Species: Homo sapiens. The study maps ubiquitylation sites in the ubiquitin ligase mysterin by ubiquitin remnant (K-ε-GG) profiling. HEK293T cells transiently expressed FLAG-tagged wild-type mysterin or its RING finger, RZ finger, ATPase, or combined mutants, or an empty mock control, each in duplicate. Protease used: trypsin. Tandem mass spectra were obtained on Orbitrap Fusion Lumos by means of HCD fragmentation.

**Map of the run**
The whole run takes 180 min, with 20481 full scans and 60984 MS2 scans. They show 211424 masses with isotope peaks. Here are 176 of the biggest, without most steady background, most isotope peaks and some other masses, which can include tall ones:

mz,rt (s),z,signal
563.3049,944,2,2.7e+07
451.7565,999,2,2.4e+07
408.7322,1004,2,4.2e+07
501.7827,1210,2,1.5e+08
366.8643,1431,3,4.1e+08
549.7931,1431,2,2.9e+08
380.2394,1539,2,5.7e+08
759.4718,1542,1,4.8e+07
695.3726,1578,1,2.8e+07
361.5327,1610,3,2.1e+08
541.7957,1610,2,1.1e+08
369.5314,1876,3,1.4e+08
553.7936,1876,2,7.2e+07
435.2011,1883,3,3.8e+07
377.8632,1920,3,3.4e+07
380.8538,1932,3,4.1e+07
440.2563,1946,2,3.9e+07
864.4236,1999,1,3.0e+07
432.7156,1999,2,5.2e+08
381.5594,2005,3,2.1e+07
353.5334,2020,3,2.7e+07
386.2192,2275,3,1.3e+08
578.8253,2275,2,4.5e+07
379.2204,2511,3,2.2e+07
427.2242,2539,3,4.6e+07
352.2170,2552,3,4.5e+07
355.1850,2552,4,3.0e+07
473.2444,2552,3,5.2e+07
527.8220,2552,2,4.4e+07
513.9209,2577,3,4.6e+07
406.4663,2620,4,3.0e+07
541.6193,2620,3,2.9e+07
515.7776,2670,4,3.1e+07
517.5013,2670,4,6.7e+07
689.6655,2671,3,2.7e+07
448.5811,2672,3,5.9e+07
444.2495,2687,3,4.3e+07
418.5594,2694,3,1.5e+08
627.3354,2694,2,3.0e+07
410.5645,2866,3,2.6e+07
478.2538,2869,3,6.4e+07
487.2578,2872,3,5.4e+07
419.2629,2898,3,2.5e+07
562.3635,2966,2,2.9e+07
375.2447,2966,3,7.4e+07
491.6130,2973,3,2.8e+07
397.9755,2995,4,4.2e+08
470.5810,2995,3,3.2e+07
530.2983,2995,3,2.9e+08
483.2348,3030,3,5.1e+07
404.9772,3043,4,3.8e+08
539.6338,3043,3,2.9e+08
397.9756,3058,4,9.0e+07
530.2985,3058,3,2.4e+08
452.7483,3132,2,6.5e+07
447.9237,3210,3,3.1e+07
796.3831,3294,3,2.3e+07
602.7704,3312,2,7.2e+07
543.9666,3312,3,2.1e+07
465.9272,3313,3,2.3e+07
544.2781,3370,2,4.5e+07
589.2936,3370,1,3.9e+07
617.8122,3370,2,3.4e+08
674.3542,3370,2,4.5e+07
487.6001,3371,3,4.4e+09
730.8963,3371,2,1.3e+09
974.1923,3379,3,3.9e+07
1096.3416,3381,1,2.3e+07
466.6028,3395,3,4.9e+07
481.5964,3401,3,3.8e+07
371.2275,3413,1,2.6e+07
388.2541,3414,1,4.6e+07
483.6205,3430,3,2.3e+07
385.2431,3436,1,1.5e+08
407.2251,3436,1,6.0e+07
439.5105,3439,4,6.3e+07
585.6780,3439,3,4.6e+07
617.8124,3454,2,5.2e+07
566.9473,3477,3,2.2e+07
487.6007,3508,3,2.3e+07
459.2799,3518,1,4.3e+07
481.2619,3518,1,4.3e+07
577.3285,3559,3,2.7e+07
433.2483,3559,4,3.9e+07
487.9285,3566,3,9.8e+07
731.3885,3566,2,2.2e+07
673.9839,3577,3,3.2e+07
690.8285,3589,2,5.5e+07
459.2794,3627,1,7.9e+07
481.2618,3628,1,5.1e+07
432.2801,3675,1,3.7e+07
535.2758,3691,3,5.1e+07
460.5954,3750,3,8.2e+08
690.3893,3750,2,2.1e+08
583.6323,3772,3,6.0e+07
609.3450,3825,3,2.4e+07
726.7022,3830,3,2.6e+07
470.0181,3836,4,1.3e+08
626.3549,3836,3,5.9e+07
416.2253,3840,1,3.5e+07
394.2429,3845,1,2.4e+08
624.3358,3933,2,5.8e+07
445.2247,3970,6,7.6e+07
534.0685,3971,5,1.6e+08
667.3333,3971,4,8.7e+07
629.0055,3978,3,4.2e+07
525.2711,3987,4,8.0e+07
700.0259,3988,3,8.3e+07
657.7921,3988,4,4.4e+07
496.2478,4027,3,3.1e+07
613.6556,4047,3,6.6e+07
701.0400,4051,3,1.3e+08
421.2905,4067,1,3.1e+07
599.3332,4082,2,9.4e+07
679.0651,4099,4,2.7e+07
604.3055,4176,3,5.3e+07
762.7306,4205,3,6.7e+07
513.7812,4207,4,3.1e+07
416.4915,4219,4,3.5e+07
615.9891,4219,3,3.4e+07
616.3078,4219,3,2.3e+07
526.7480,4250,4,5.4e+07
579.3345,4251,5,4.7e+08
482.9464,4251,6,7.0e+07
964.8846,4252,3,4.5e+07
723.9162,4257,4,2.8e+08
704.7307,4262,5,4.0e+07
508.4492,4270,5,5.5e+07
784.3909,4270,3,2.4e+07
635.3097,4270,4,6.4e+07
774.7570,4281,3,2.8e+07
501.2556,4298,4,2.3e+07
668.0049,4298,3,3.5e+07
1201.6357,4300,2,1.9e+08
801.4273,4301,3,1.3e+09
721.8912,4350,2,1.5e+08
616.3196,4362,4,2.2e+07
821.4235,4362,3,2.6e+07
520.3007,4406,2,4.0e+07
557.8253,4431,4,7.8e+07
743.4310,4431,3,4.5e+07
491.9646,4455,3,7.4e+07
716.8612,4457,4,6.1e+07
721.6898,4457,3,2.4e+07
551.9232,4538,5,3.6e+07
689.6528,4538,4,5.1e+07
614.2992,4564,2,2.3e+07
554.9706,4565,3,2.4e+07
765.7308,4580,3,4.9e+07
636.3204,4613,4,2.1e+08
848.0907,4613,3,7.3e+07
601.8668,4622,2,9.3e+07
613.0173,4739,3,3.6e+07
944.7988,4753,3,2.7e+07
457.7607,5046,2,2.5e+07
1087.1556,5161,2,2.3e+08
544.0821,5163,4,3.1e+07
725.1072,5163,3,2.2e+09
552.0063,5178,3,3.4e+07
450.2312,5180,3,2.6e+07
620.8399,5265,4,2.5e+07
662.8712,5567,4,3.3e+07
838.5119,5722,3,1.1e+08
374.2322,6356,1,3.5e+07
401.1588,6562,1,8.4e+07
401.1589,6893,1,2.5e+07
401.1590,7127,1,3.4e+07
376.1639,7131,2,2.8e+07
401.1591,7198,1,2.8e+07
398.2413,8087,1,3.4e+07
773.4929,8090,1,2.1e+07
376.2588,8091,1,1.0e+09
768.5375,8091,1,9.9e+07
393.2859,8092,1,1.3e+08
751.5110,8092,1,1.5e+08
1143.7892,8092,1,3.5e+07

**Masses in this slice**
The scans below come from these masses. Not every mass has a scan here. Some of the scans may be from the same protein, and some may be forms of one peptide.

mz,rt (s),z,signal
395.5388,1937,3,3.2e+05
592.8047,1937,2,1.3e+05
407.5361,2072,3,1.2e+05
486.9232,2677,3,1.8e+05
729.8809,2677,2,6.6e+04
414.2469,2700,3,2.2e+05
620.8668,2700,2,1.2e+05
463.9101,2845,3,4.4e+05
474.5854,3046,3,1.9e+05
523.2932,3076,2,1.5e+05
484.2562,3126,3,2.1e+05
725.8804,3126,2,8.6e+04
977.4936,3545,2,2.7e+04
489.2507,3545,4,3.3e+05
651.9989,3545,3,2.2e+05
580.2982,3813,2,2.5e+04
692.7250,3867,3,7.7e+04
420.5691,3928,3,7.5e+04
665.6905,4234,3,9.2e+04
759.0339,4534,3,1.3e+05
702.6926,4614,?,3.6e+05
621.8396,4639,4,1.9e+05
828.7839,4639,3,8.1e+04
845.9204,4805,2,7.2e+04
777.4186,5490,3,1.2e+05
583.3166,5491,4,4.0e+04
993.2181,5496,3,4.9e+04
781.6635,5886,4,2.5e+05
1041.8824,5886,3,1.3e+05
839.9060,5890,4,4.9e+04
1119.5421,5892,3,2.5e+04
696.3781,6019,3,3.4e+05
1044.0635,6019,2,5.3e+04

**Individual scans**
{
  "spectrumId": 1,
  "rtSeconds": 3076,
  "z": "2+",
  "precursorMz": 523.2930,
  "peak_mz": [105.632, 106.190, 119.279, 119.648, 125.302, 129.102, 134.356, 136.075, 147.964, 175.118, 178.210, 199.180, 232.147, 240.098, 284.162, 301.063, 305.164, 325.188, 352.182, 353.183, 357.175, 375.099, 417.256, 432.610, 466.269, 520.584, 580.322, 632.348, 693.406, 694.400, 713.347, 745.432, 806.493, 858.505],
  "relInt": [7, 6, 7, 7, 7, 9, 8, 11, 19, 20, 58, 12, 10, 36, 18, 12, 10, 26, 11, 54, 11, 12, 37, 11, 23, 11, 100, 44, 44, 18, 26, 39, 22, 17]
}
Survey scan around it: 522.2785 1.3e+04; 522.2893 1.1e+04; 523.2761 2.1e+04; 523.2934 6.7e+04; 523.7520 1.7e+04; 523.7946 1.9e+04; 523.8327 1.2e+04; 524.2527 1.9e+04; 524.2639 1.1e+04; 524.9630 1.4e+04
Peaks accounted for:
- y3, 580.322
- b3, 353.183
- y4, 693.406
- y2, 417.256
- b2, 240.098
- a3, 325.188
- b4, 466.269
- y5, 806.493
- y1, 175.118
- imm. Y, 136.075
Interpretation: [Gln->pyro-Glu]-QQLLYK[GG]R (confidence 99%)
Protein: General transcription factor 3C polypeptide 1 (GTF3C1, Q12789)

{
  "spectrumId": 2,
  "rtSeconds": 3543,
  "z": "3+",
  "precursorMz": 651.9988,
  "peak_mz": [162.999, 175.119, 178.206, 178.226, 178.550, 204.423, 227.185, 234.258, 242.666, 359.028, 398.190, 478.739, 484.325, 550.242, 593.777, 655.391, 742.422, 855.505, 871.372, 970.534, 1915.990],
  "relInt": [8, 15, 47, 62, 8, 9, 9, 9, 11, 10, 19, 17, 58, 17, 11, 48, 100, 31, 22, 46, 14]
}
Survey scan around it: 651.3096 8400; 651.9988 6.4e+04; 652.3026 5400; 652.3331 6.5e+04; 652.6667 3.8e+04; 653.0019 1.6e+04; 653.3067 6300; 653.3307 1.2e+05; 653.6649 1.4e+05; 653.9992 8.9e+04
Peaks accounted for:
- y7, 742.422
- y4, 484.325
- y6, 655.391
- y9, 970.534
- y8, 855.505
- b7, 871.372
- b9^2, 550.242
- y1, 175.119
- y4^2, 242.666
Interpretation: GSESHK[GG]MIDLSGNPVLR (confidence 90%)
Protein: CDP-diacylglycerol--inositol 3-phosphatidyltransferase (CDIPT, O14735)

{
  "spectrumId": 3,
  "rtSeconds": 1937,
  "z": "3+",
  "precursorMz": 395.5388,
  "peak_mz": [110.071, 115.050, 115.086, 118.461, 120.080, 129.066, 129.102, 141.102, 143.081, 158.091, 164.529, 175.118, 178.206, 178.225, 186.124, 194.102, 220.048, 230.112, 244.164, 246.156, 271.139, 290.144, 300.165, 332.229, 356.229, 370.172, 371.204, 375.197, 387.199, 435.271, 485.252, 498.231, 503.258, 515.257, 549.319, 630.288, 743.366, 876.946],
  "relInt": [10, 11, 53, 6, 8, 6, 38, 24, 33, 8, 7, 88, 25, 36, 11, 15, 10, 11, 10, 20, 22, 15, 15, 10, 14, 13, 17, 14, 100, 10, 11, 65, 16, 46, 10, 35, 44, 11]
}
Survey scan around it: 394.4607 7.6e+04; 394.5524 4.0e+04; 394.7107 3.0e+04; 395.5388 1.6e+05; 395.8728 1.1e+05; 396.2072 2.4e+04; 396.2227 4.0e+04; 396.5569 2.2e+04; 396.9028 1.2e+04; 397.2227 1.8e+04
Peaks accounted for:
- y3, 387.199
- y1, 175.118
- y4-17, 498.231
- a2, 115.086
- y4, 515.257
- y6, 743.366
- y5, 630.288
- b2, 143.081
- internal AGK[GG], 371.204
- y2, 290.144
- y3^2, 194.102
- internal GK[GG], 300.165
- internal K[GG]L, 356.229
- y3-17, 370.172
- y1-17, 158.091
- internal AG, 129.066
Interpretation: AAGK[GG]LDQPDR (confidence 99%)
Protein: General transcription factor 3C polypeptide 1 (GTF3C1, Q12789)

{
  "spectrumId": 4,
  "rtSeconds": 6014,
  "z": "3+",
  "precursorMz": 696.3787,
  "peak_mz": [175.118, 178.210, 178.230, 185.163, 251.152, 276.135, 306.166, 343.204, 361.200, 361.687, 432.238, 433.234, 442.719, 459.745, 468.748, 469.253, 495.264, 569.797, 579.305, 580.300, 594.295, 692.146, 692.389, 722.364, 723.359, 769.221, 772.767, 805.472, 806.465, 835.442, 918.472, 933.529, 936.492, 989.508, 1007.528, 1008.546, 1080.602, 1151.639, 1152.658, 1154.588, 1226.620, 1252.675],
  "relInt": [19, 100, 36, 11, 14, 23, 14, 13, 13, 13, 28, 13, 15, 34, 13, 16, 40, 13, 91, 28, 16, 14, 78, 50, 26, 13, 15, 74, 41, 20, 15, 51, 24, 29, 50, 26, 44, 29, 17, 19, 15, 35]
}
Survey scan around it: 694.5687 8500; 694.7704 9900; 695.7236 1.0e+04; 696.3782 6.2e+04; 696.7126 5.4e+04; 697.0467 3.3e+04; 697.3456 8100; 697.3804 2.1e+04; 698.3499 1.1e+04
Peaks accounted for:
- y4, 579.305
- y5, 692.389
- y6, 805.472
- y7, 933.529
- b6, 722.364
- b9, 1007.528
- y8, 1080.602
- b9-18^2, 495.264
- y10, 1252.675
- b8-18^2, 459.745
- y9, 1151.639
- b9-18, 989.508
- y3, 432.238
- b8, 936.492
- internal FQ, 276.135
- b7, 835.442
- y1, 175.118
- b10, 1154.588
- b5, 594.295
- b8-18, 918.472
- b2, 251.152
- b8^2, 468.748
- b6^2, 361.687
- y2, 361.200
Interpretation: HLNTQQLTAFQLLFAWR (confidence 99%)
Protein: Exosome complex component 10 (EXOSC10, Q01780)

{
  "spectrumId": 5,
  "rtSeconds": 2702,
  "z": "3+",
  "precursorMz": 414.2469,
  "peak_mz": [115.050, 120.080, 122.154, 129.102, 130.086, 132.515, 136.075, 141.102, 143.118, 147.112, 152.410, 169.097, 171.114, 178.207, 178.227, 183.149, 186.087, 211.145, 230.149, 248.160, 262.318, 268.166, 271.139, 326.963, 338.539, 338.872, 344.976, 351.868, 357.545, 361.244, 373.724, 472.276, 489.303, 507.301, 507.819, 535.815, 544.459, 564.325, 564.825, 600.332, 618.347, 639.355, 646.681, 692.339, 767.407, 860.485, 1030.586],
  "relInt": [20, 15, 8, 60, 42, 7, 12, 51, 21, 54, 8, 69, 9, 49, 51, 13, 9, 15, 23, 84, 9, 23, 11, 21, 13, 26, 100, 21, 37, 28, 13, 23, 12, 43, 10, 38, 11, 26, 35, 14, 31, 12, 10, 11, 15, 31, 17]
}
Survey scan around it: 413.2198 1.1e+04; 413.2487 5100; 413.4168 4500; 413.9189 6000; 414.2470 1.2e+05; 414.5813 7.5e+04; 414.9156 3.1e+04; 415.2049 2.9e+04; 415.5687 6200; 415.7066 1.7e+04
Peaks accounted for:
- y2, 248.160
- y1-18, 129.102
- y1, 147.112
- y1-17, 130.086
- y9^2+i, 564.825
- y5, 618.347
- y6, 860.485
- y3, 361.244
- y9^2, 564.325
- internal PAV, 268.166
- y2-18, 230.149
- y4-17, 472.276
- y8, 1030.586
- internal PAVK[GG]EQ, 767.407
- b2, 211.145
- y5-18, 600.332
- a2, 183.149
- y4, 489.303
Interpretation: IPAVK[GG]EQITK (confidence 99%)
Protein: Heat shock 70 kDa protein 4L (HSPA4L, O95757)

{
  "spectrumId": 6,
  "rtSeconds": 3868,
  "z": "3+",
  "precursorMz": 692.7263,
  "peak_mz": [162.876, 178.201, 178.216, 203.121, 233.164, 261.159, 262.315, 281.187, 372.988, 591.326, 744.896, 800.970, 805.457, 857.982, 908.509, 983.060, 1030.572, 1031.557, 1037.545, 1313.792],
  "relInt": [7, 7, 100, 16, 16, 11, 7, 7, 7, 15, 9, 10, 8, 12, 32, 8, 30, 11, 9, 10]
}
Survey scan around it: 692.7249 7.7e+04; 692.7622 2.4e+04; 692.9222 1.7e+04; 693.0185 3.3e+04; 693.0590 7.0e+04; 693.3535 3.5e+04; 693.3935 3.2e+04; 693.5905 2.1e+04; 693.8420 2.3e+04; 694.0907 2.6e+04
Peaks accounted for:
- y14^2, 908.509
- y8, 1030.572
- a2, 233.164
- y13^2, 857.982
- b2, 261.159
- y12^2, 800.970
- y6, 805.457
Interpretation: IFTNTK[GG]VKPQFQEILR (confidence 60%); IFTNTKVK[GG]PQFQEILR (confidence 30%)
Positional isomers that this scan does not fully resolve.
Protein: RAB11-binding protein RELCH (RELCH, Q9P260)

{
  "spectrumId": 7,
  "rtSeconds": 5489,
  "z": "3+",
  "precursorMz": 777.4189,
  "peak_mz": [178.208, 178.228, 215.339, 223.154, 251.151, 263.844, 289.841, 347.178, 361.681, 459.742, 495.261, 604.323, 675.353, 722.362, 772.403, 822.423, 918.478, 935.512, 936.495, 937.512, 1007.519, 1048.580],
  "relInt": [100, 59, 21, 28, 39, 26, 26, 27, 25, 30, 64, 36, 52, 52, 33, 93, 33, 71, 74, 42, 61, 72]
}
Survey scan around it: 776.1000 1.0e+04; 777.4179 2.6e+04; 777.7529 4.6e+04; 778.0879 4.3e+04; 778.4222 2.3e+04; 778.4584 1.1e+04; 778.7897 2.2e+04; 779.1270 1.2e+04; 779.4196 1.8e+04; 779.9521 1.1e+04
Compared with scan 4, the neutral mass is about 243.12 Da heavier. The peaks in common include that scan's b2, b6, b6^2, b8 and b9. Moved by the same mass: scan 4's y2 to 604.323 (y4 here), y3 to 675.353 (y5 here), y4 to 822.423 (y6 here), y5 to 935.512 (y7 here), y6 to 1048.580 (y8 here).
Peaks accounted for:
- y6, 822.423
- b8, 936.495
- y8, 1048.580
- y7, 935.512
- b9-18^2, 495.261
- b9, 1007.519
- b6, 722.362
- y5, 675.353
- b2, 251.151
- y4, 604.323
- b8-18, 918.478
- b8-18^2, 459.742
- a2, 223.154
- b3-18, 347.178
- b6^2, 361.681
Interpretation: HLNTQQLTAFQLLFAWRDK (confidence 99%)
Protein: Exosome complex component 10 (EXOSC10, Q01780)

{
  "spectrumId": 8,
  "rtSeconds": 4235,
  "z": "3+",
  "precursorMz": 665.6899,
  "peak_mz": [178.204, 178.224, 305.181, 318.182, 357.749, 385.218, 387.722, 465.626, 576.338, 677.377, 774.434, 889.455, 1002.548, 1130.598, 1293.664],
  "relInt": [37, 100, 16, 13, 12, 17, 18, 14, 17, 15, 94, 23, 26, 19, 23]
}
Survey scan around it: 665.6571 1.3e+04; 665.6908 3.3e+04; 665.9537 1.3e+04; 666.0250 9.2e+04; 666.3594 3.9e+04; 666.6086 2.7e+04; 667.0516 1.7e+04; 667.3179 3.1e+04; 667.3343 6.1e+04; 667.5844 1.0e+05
Peaks accounted for:
- y8, 774.434
- y10, 1002.548
- y9, 889.455
- y12, 1293.664
- y11, 1130.598
- y8^2, 387.722
- y6, 576.338
- internal AAK[GG], 385.218
- y3, 305.181
- y7, 677.377
- b3, 318.182
Interpretation: FGIAAK[GG]YQLDPTASISAK (confidence 99%)
Protein: Non-selective voltage-gated ion channel VDAC2 (VDAC2, P45880)

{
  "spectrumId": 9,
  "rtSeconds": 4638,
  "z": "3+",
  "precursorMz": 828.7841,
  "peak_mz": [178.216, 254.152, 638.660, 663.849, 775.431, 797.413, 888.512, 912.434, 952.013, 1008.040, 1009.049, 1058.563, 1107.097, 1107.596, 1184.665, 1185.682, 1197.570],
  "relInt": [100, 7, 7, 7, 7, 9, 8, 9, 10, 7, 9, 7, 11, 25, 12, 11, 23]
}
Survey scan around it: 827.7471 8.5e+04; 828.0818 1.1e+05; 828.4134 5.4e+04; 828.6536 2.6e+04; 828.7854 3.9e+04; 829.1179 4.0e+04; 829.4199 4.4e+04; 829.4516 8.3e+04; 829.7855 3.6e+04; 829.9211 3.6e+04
Peaks accounted for:
- y19^2+i, 1107.596
- y10, 1184.665
- y19^2, 1107.097
- y7, 888.512
- b3-18, 254.152
- y6, 775.431
- y17^2, 1008.040
- y18^2, 1058.563
Interpretation: ASLPTLGFTHFQPAQLTTVGK[GG]R (confidence 90%)
Protein: Adenylosuccinate lyase (ADSL, P30566)

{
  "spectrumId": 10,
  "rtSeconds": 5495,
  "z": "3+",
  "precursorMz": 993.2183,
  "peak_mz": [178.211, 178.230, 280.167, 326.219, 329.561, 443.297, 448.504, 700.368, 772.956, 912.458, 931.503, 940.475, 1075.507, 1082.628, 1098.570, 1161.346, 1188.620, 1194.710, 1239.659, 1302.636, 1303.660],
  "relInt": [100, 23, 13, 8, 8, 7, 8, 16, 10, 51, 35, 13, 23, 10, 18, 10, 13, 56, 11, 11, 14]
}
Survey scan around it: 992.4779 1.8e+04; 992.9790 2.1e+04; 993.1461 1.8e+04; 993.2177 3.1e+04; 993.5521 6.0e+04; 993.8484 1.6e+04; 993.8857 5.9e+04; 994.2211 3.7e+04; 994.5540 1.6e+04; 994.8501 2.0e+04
Peaks accounted for:
- b11, 1194.710
- y7, 912.458
- y8, 1075.507
- y5, 700.368
- y9, 1188.620
- y10, 1302.636
- b15-18^2, 772.956
Interpretation: GILQLDKVDVIPVTAINLYPDGPEK[GG]R (confidence 60%); another sequence or form (confidence 40%)
Protein: Glycoprotein integral membrane protein 1 (GINM1, Q9NU53), if the peptide is right

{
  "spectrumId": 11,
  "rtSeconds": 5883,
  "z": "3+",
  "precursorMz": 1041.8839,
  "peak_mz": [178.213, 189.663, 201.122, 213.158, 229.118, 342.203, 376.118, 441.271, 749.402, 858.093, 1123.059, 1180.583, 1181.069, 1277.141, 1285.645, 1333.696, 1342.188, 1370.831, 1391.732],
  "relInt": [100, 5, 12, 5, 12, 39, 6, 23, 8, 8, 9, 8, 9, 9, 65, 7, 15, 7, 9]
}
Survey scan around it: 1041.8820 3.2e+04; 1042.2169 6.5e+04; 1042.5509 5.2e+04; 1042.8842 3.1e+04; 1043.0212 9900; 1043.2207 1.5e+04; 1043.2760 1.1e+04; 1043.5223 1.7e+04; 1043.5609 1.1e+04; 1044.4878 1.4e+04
Peaks accounted for:
- y23^2, 1285.645
- b3, 342.203
- b4, 441.271
- y24^2, 1342.188
- b2, 229.118
- a2, 201.122
- y23-17^2, 1277.141
- y20^2, 1123.059
- y25^2, 1391.732
- y21^2, 1180.583
- y6, 749.402
- internal LV, 213.158
Interpretation: DILVLPLDLTDTGSHEAATK[GG]AVLQEFGR (confidence 90%)
Protein: Dehydrogenase/reductase SDR family member 7 (DHRS7, Q9Y394)

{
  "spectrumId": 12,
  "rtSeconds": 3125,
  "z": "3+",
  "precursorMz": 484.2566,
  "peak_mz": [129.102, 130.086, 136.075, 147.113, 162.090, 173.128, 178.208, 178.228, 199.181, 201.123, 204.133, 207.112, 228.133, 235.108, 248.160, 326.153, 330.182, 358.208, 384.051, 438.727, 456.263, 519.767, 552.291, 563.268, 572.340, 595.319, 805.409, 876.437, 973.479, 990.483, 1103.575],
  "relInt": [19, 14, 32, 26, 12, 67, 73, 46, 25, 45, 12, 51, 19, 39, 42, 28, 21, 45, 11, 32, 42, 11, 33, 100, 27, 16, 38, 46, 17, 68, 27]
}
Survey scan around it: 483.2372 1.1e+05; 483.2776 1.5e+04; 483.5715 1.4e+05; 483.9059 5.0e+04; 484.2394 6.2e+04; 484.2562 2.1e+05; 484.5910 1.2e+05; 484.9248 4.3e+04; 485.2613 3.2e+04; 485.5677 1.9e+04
Peaks accounted for:
- y5, 563.268
- y8, 990.483
- internal SI-28, 173.128
- a2, 207.112
- y7, 876.437
- internal SI, 201.123
- y2, 248.160
- b2, 235.108
- y6, 805.409
- y9^2, 552.291
- y7^2, 438.727
- y9, 1103.575
- y1, 147.113
- b3-18, 330.182
- y1-18, 129.102
- internal LN, 228.133
- y1-17, 130.086
Interpretation: FSILNAK[GG]GEETK (confidence 99%)
Protein: Speckle-type POZ protein (SPOP, O43791)

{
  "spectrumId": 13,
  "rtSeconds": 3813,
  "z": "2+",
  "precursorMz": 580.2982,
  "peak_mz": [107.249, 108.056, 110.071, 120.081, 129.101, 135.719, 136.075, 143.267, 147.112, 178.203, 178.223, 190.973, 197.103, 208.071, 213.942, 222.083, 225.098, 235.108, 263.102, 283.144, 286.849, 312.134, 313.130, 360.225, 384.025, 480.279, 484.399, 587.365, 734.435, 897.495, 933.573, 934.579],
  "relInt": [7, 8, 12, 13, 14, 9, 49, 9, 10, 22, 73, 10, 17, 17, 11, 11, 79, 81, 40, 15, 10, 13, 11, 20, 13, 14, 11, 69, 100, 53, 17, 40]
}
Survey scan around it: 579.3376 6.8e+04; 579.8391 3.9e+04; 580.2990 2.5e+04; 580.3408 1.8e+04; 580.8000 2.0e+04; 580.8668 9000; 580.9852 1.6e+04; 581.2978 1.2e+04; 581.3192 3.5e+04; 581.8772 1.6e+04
Peaks accounted for:
- y5, 734.435
- a2, 235.108
- y4, 587.365
- y6, 897.495
- imm. Y, 136.075
- b2, 263.102
- imm. F, 120.081
Interpretation: DFYFGK[GG]LR (confidence 90%)
Protein: Microtubule-associated protein RP/EB family member 2 (MAPRE2, Q15555) (or a close relative)

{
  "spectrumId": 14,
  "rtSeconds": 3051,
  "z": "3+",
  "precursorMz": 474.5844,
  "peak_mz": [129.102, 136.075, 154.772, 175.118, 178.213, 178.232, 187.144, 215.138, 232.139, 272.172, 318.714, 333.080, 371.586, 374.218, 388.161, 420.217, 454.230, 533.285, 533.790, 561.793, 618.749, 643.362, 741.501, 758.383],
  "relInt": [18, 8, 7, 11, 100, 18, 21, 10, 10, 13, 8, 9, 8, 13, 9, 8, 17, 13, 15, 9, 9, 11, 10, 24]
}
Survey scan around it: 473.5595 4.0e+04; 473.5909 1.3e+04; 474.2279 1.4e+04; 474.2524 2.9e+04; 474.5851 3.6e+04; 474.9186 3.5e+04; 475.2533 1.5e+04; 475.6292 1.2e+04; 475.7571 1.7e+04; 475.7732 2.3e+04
Peaks accounted for:
- y5, 758.383
- b4, 454.230
- y8^2+i, 533.790
- y2, 272.172
- y8^2, 533.285
- y4, 643.362
- y1, 175.118
Interpretation: QDLPPLDEK[GG]PR (confidence 99%)
Protein: Heat shock 70 kDa protein 4L (HSPA4L, O95757)

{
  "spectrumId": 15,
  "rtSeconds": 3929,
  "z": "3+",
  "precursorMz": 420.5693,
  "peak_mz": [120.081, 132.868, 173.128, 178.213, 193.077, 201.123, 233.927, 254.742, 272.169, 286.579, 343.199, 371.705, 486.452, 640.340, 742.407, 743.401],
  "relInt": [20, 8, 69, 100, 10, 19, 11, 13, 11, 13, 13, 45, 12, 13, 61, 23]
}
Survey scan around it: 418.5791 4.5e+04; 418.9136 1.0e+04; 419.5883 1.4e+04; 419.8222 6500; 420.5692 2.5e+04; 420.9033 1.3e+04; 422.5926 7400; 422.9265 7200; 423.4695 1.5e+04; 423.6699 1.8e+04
Peaks accounted for:
- a2, 173.128
- y5, 742.407
- y5^2, 371.705
- imm. F, 120.081
- b2, 201.123
- y2, 272.169
Interpretation: SLGFLPK[GG]MPR (confidence 90%)
Protein: General transcription factor 3C polypeptide 1 (GTF3C1, Q12789)

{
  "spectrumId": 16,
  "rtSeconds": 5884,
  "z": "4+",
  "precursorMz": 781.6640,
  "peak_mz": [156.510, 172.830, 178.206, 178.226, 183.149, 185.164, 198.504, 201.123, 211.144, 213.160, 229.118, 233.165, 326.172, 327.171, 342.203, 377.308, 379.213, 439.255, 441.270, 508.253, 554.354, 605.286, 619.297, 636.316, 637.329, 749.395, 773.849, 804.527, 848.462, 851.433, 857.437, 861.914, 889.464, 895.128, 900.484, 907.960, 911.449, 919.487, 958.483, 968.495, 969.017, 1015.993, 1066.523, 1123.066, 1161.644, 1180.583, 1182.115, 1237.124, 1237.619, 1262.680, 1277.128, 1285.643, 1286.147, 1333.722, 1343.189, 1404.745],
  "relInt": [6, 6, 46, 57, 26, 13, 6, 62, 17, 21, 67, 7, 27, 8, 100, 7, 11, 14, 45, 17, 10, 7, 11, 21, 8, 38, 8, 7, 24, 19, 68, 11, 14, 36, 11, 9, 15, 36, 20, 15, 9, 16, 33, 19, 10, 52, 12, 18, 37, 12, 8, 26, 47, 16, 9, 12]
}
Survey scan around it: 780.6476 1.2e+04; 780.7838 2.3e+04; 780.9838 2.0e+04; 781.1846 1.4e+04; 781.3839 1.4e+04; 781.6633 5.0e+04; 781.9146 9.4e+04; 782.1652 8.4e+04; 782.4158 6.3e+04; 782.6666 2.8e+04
Same neutral mass as scan 11, at another charge and at about the same time. The peaks in common include that scan's b2, b3, b4, y6, y20^2, y21^2 and y23^2.
Peaks accounted for:
- b3, 342.203
- y23^3, 857.437
- b2, 229.118
- a2, 201.123
- y21^2, 1180.583
- y23^2+i, 1286.147
- b4, 441.270
- y6, 749.395
- y22^2+i, 1237.619
- y24^3, 895.128
- y19^2, 1066.523
- internal PLD, 326.172
- y23^2, 1285.643
- internal LP-28, 183.149
- y7, 848.462
- internal LV, 213.160
- y5, 636.316
- y17^2, 958.483
- y20^2, 1123.066
- b16-18^2, 851.433
- y22^2, 1237.124
- y4, 508.253
- internal LP, 211.144
- y11, 1333.722
- y18^2, 1015.993
- internal LPLD, 439.255
- internal LV-28, 185.164
- y10, 1262.680
- y12, 1404.745
- y3, 379.213
- b5, 554.354
- y9, 1161.644
- y16^2, 907.960
- y23-17^2, 1277.128
Interpretation: DILVLPLDLTDTGSHEAATK[GG]AVLQEFGR (confidence 99%)
Protein: Dehydrogenase/reductase SDR family member 7 (DHRS7, Q9Y394)

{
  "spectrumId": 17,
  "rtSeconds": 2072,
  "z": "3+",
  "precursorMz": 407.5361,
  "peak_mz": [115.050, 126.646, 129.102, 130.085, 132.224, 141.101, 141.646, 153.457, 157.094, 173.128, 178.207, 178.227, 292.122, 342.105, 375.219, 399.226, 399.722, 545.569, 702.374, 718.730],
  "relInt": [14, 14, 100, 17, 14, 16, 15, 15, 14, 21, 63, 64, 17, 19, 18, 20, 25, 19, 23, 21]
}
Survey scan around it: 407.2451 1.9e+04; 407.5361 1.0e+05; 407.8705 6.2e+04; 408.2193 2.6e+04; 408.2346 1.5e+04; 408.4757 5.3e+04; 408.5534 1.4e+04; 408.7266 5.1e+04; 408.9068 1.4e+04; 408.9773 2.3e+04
Peaks accounted for: none
Interpretation: unidentified

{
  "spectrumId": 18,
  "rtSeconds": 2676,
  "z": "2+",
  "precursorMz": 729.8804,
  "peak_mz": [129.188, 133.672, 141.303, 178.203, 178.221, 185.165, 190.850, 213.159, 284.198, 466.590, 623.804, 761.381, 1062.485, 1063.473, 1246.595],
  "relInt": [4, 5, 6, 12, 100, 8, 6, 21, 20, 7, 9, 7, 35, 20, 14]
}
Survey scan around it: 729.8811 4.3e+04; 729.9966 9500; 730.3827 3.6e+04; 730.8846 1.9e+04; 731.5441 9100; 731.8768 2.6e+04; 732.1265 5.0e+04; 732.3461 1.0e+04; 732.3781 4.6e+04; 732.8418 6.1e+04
Peaks accounted for:
- y8, 1062.485
- b2, 213.159
- b3, 284.198
- y10, 1246.595
- y10^2, 623.804
- a2, 185.165
- y5, 761.381
Interpretation: VLAIGDEK[GG]DQTR (confidence 90%)
Protein: General transcription factor 3C polypeptide 1 (GTF3C1, Q12789)

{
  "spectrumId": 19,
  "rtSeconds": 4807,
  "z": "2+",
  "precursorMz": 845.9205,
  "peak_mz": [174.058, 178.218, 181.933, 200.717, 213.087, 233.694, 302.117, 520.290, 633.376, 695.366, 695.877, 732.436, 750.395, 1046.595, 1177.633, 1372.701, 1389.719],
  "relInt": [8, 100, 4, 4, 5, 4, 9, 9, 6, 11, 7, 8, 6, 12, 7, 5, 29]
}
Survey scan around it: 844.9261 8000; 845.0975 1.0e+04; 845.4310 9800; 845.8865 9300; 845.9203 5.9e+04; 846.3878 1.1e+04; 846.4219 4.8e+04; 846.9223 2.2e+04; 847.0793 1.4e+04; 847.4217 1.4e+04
Peaks accounted for:
- y11, 1389.719
- y8, 1046.595
- y11^2, 695.366
- b2, 302.117
- y3, 520.290
- b1, 174.058
- y5, 732.436
- y9, 1177.633
- y12-18^2, 750.395
- y4, 633.376
- y11-17, 1372.701
- internal PD, 213.087
Interpretation: [Acetyl]-MQPDMSLNVIK[GG]MK (confidence 98%)
Protein: Receptor-interacting serine/threonine-protein kinase 1 (RIPK1, Q13546)

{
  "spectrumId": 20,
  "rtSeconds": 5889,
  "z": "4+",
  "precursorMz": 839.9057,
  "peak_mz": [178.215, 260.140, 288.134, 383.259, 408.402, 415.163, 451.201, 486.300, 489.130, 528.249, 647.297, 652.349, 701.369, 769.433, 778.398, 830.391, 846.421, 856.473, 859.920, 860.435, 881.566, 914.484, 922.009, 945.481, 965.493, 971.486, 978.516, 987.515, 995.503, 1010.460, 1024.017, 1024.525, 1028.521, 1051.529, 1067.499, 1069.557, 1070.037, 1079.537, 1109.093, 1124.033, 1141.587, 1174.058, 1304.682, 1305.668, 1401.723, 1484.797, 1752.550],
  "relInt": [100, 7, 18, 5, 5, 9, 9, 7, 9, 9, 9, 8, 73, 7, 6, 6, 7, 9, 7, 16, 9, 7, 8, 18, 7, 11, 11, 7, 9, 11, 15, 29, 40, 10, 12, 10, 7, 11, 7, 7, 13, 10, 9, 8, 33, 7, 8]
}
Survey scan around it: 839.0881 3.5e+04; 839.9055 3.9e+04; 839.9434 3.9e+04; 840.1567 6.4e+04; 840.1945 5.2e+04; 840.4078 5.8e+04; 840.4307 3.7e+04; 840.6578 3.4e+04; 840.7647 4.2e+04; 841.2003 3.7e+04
Peaks accounted for:
- y18^2+i, 1024.525
- b2, 288.134
- y18^2, 1024.017
- b8, 1010.460
- y19-17^2, 1079.537
- y7, 856.473
- b3, 451.201
- y17^2, 995.503
- a2, 260.140
- y4-17, 486.300
- y14^2, 859.920
- y6, 769.433
- y13^2, 778.398
Interpretation: TWYVQATC[Carbamidomethyl]ATQGTGLYDGLDWLSHELSKR (confidence 90%)
Protein: ADP-ribosylation factor 5 (ARF5, P84085)

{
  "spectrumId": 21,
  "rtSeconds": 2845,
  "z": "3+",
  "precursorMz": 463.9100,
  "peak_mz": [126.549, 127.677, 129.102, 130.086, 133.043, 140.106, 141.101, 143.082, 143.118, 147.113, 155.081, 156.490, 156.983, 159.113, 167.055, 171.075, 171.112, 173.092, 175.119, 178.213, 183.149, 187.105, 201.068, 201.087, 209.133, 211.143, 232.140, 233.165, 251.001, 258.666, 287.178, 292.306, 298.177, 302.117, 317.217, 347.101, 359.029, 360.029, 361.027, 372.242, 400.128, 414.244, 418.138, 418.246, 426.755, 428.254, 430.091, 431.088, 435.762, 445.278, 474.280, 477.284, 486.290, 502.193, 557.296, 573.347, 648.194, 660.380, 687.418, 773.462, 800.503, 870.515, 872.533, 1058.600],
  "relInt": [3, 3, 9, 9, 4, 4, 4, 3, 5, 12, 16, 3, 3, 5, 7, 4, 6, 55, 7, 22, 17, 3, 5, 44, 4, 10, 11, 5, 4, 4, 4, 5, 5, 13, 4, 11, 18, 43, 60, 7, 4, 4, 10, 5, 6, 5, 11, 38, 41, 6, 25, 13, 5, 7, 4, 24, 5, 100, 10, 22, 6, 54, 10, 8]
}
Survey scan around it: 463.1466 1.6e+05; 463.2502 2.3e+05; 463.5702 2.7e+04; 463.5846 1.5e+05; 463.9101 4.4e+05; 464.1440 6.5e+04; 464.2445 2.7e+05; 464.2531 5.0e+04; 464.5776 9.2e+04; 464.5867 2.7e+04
Peaks accounted for:
- y5, 660.380
- a2, 173.092
- y7, 870.515
- b2, 201.087
- y7^2, 435.762
- y3, 474.280
- y4, 573.347
- y6, 773.462
- internal PL-28, 183.149
- y8-18^2, 477.284
- y2, 232.140
- internal PL, 211.143
- y9, 1058.600
- y1, 175.119
- b5-18, 502.193
- y7-18^2, 426.755
- internal PLS, 298.177
- y8^2, 486.290
- y4^2, 287.178
Interpretation: AEMSTPLSVK[GG]GR (confidence 99%)
Protein: Receptor-interacting serine/threonine-protein kinase 1 (RIPK1, Q13546)

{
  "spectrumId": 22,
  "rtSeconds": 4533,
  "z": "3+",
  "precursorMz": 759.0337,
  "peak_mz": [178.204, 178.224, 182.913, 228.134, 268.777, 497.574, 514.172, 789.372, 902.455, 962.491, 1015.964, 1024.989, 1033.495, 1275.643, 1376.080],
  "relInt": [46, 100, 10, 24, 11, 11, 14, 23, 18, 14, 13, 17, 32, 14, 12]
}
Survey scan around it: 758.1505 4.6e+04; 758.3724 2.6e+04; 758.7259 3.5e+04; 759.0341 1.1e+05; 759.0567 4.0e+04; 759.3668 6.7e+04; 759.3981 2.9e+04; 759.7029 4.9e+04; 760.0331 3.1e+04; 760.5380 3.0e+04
Peaks accounted for:
- y8, 1033.495
- b2, 228.134
- y6, 789.372
- y7, 902.455
- y9, 1275.643
- y16-17^2, 1015.964
Interpretation: VQESADELQK[GG]MLQEDELR (confidence 90%)
Protein: ADP-ribosylation factor 5 (ARF5, P84085)

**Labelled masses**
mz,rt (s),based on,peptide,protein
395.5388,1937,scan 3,AAGK[GG]LDQPDR,GTF3C1
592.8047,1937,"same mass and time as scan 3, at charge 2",AAGK[GG]LDQPDR,GTF3C1
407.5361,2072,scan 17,not assigned,-
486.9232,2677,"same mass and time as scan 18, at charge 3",VLAIGDEK[GG]DQTR,GTF3C1
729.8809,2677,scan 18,VLAIGDEK[GG]DQTR,GTF3C1
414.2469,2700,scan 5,IPAVK[GG]EQITK,HSPA4L
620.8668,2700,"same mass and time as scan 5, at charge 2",IPAVK[GG]EQITK,HSPA4L
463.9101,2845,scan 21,AEMSTPLSVK[GG]GR,RIPK1
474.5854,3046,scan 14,QDLPPLDEK[GG]PR,HSPA4L
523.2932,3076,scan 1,[Gln->pyro-Glu]-QQLLYK[GG]R,GTF3C1
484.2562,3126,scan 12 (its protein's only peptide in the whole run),FSILNAK[GG]GEETK,SPOP (rests on one peptide)
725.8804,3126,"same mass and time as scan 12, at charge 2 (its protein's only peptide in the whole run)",FSILNAK[GG]GEETK,SPOP (rests on one peptide)
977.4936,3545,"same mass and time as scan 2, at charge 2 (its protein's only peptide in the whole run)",GSESHK[GG]MIDLSGNPVLR,CDIPT (rests on one peptide)
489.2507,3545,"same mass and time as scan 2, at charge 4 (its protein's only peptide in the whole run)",GSESHK[GG]MIDLSGNPVLR,CDIPT (rests on one peptide)
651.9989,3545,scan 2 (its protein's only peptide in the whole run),GSESHK[GG]MIDLSGNPVLR,CDIPT (rests on one peptide)
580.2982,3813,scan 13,DFYFGK[GG]LR,MAPRE2 (or a close relative)
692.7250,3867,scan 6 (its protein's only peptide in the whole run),IFTNTK[GG]VKPQFQEILR (site uncertain),RELCH (rests on one peptide)
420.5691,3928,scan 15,SLGFLPK[GG]MPR,GTF3C1
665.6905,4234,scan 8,FGIAAK[GG]YQLDPTASISAK,VDAC2
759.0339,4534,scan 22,VQESADELQK[GG]MLQEDELR,ARF5
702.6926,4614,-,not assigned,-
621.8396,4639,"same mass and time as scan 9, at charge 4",ASLPTLGFTHFQPAQLTTVGK[GG]R,ADSL
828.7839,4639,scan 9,ASLPTLGFTHFQPAQLTTVGK[GG]R,ADSL
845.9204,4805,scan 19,[Acetyl]-MQPDMSLNVIK[GG]MK,RIPK1
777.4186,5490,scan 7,HLNTQQLTAFQLLFAWRDK,EXOSC10
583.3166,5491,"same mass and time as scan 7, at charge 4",HLNTQQLTAFQLLFAWRDK,EXOSC10
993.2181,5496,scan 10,GILQLDKVDVIPVTAINLYPDGPEK[GG]R (uncertain),"GINM1, if the peptide is right"
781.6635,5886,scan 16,DILVLPLDLTDTGSHEAATK[GG]AVLQEFGR,DHRS7
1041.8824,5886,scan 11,DILVLPLDLTDTGSHEAATK[GG]AVLQEFGR,DHRS7
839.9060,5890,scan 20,TWYVQATC[Carbamidomethyl]ATQGTGLYDGLDWLSHELSKR,ARF5
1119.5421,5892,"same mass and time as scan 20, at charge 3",TWYVQATC[Carbamidomethyl]ATQGTGLYDGLDWLSHELSKR,ARF5
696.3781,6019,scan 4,HLNTQQLTAFQLLFAWR,EXOSC10
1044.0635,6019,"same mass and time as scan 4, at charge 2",HLNTQQLTAFQLLFAWR,EXOSC10

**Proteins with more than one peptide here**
- Scans 1, 3, 15 and 18: 4 peptides of General transcription factor 3C polypeptide 1 (GTF3C1, Q12789). These scans cover residues 790-799, 953-959, 1402-1413 and 1532-1541 of its 2109 residues.
- Scans 4 and 7: 2 peptides of Exosome complex component 10 (EXOSC10, Q01780). These scans cover residues 501-519 of its 885 residues.
- Scans 5 and 14: 2 peptides of Heat shock 70 kDa protein 4L (HSPA4L, O95757). These scans cover residues 186-196 and 347-356 of its 839 residues.
- Scans 19 and 21: 2 peptides of Receptor-interacting serine/threonine-protein kinase 1 (RIPK1, Q13546). These scans cover residues 1-13 and 106-117 of its 671 residues.
- Scans 20 and 22: 2 peptides of ADP-ribosylation factor 5 (ARF5, P84085). These scans cover residues 100-117 and 152-180 of its 180 residues.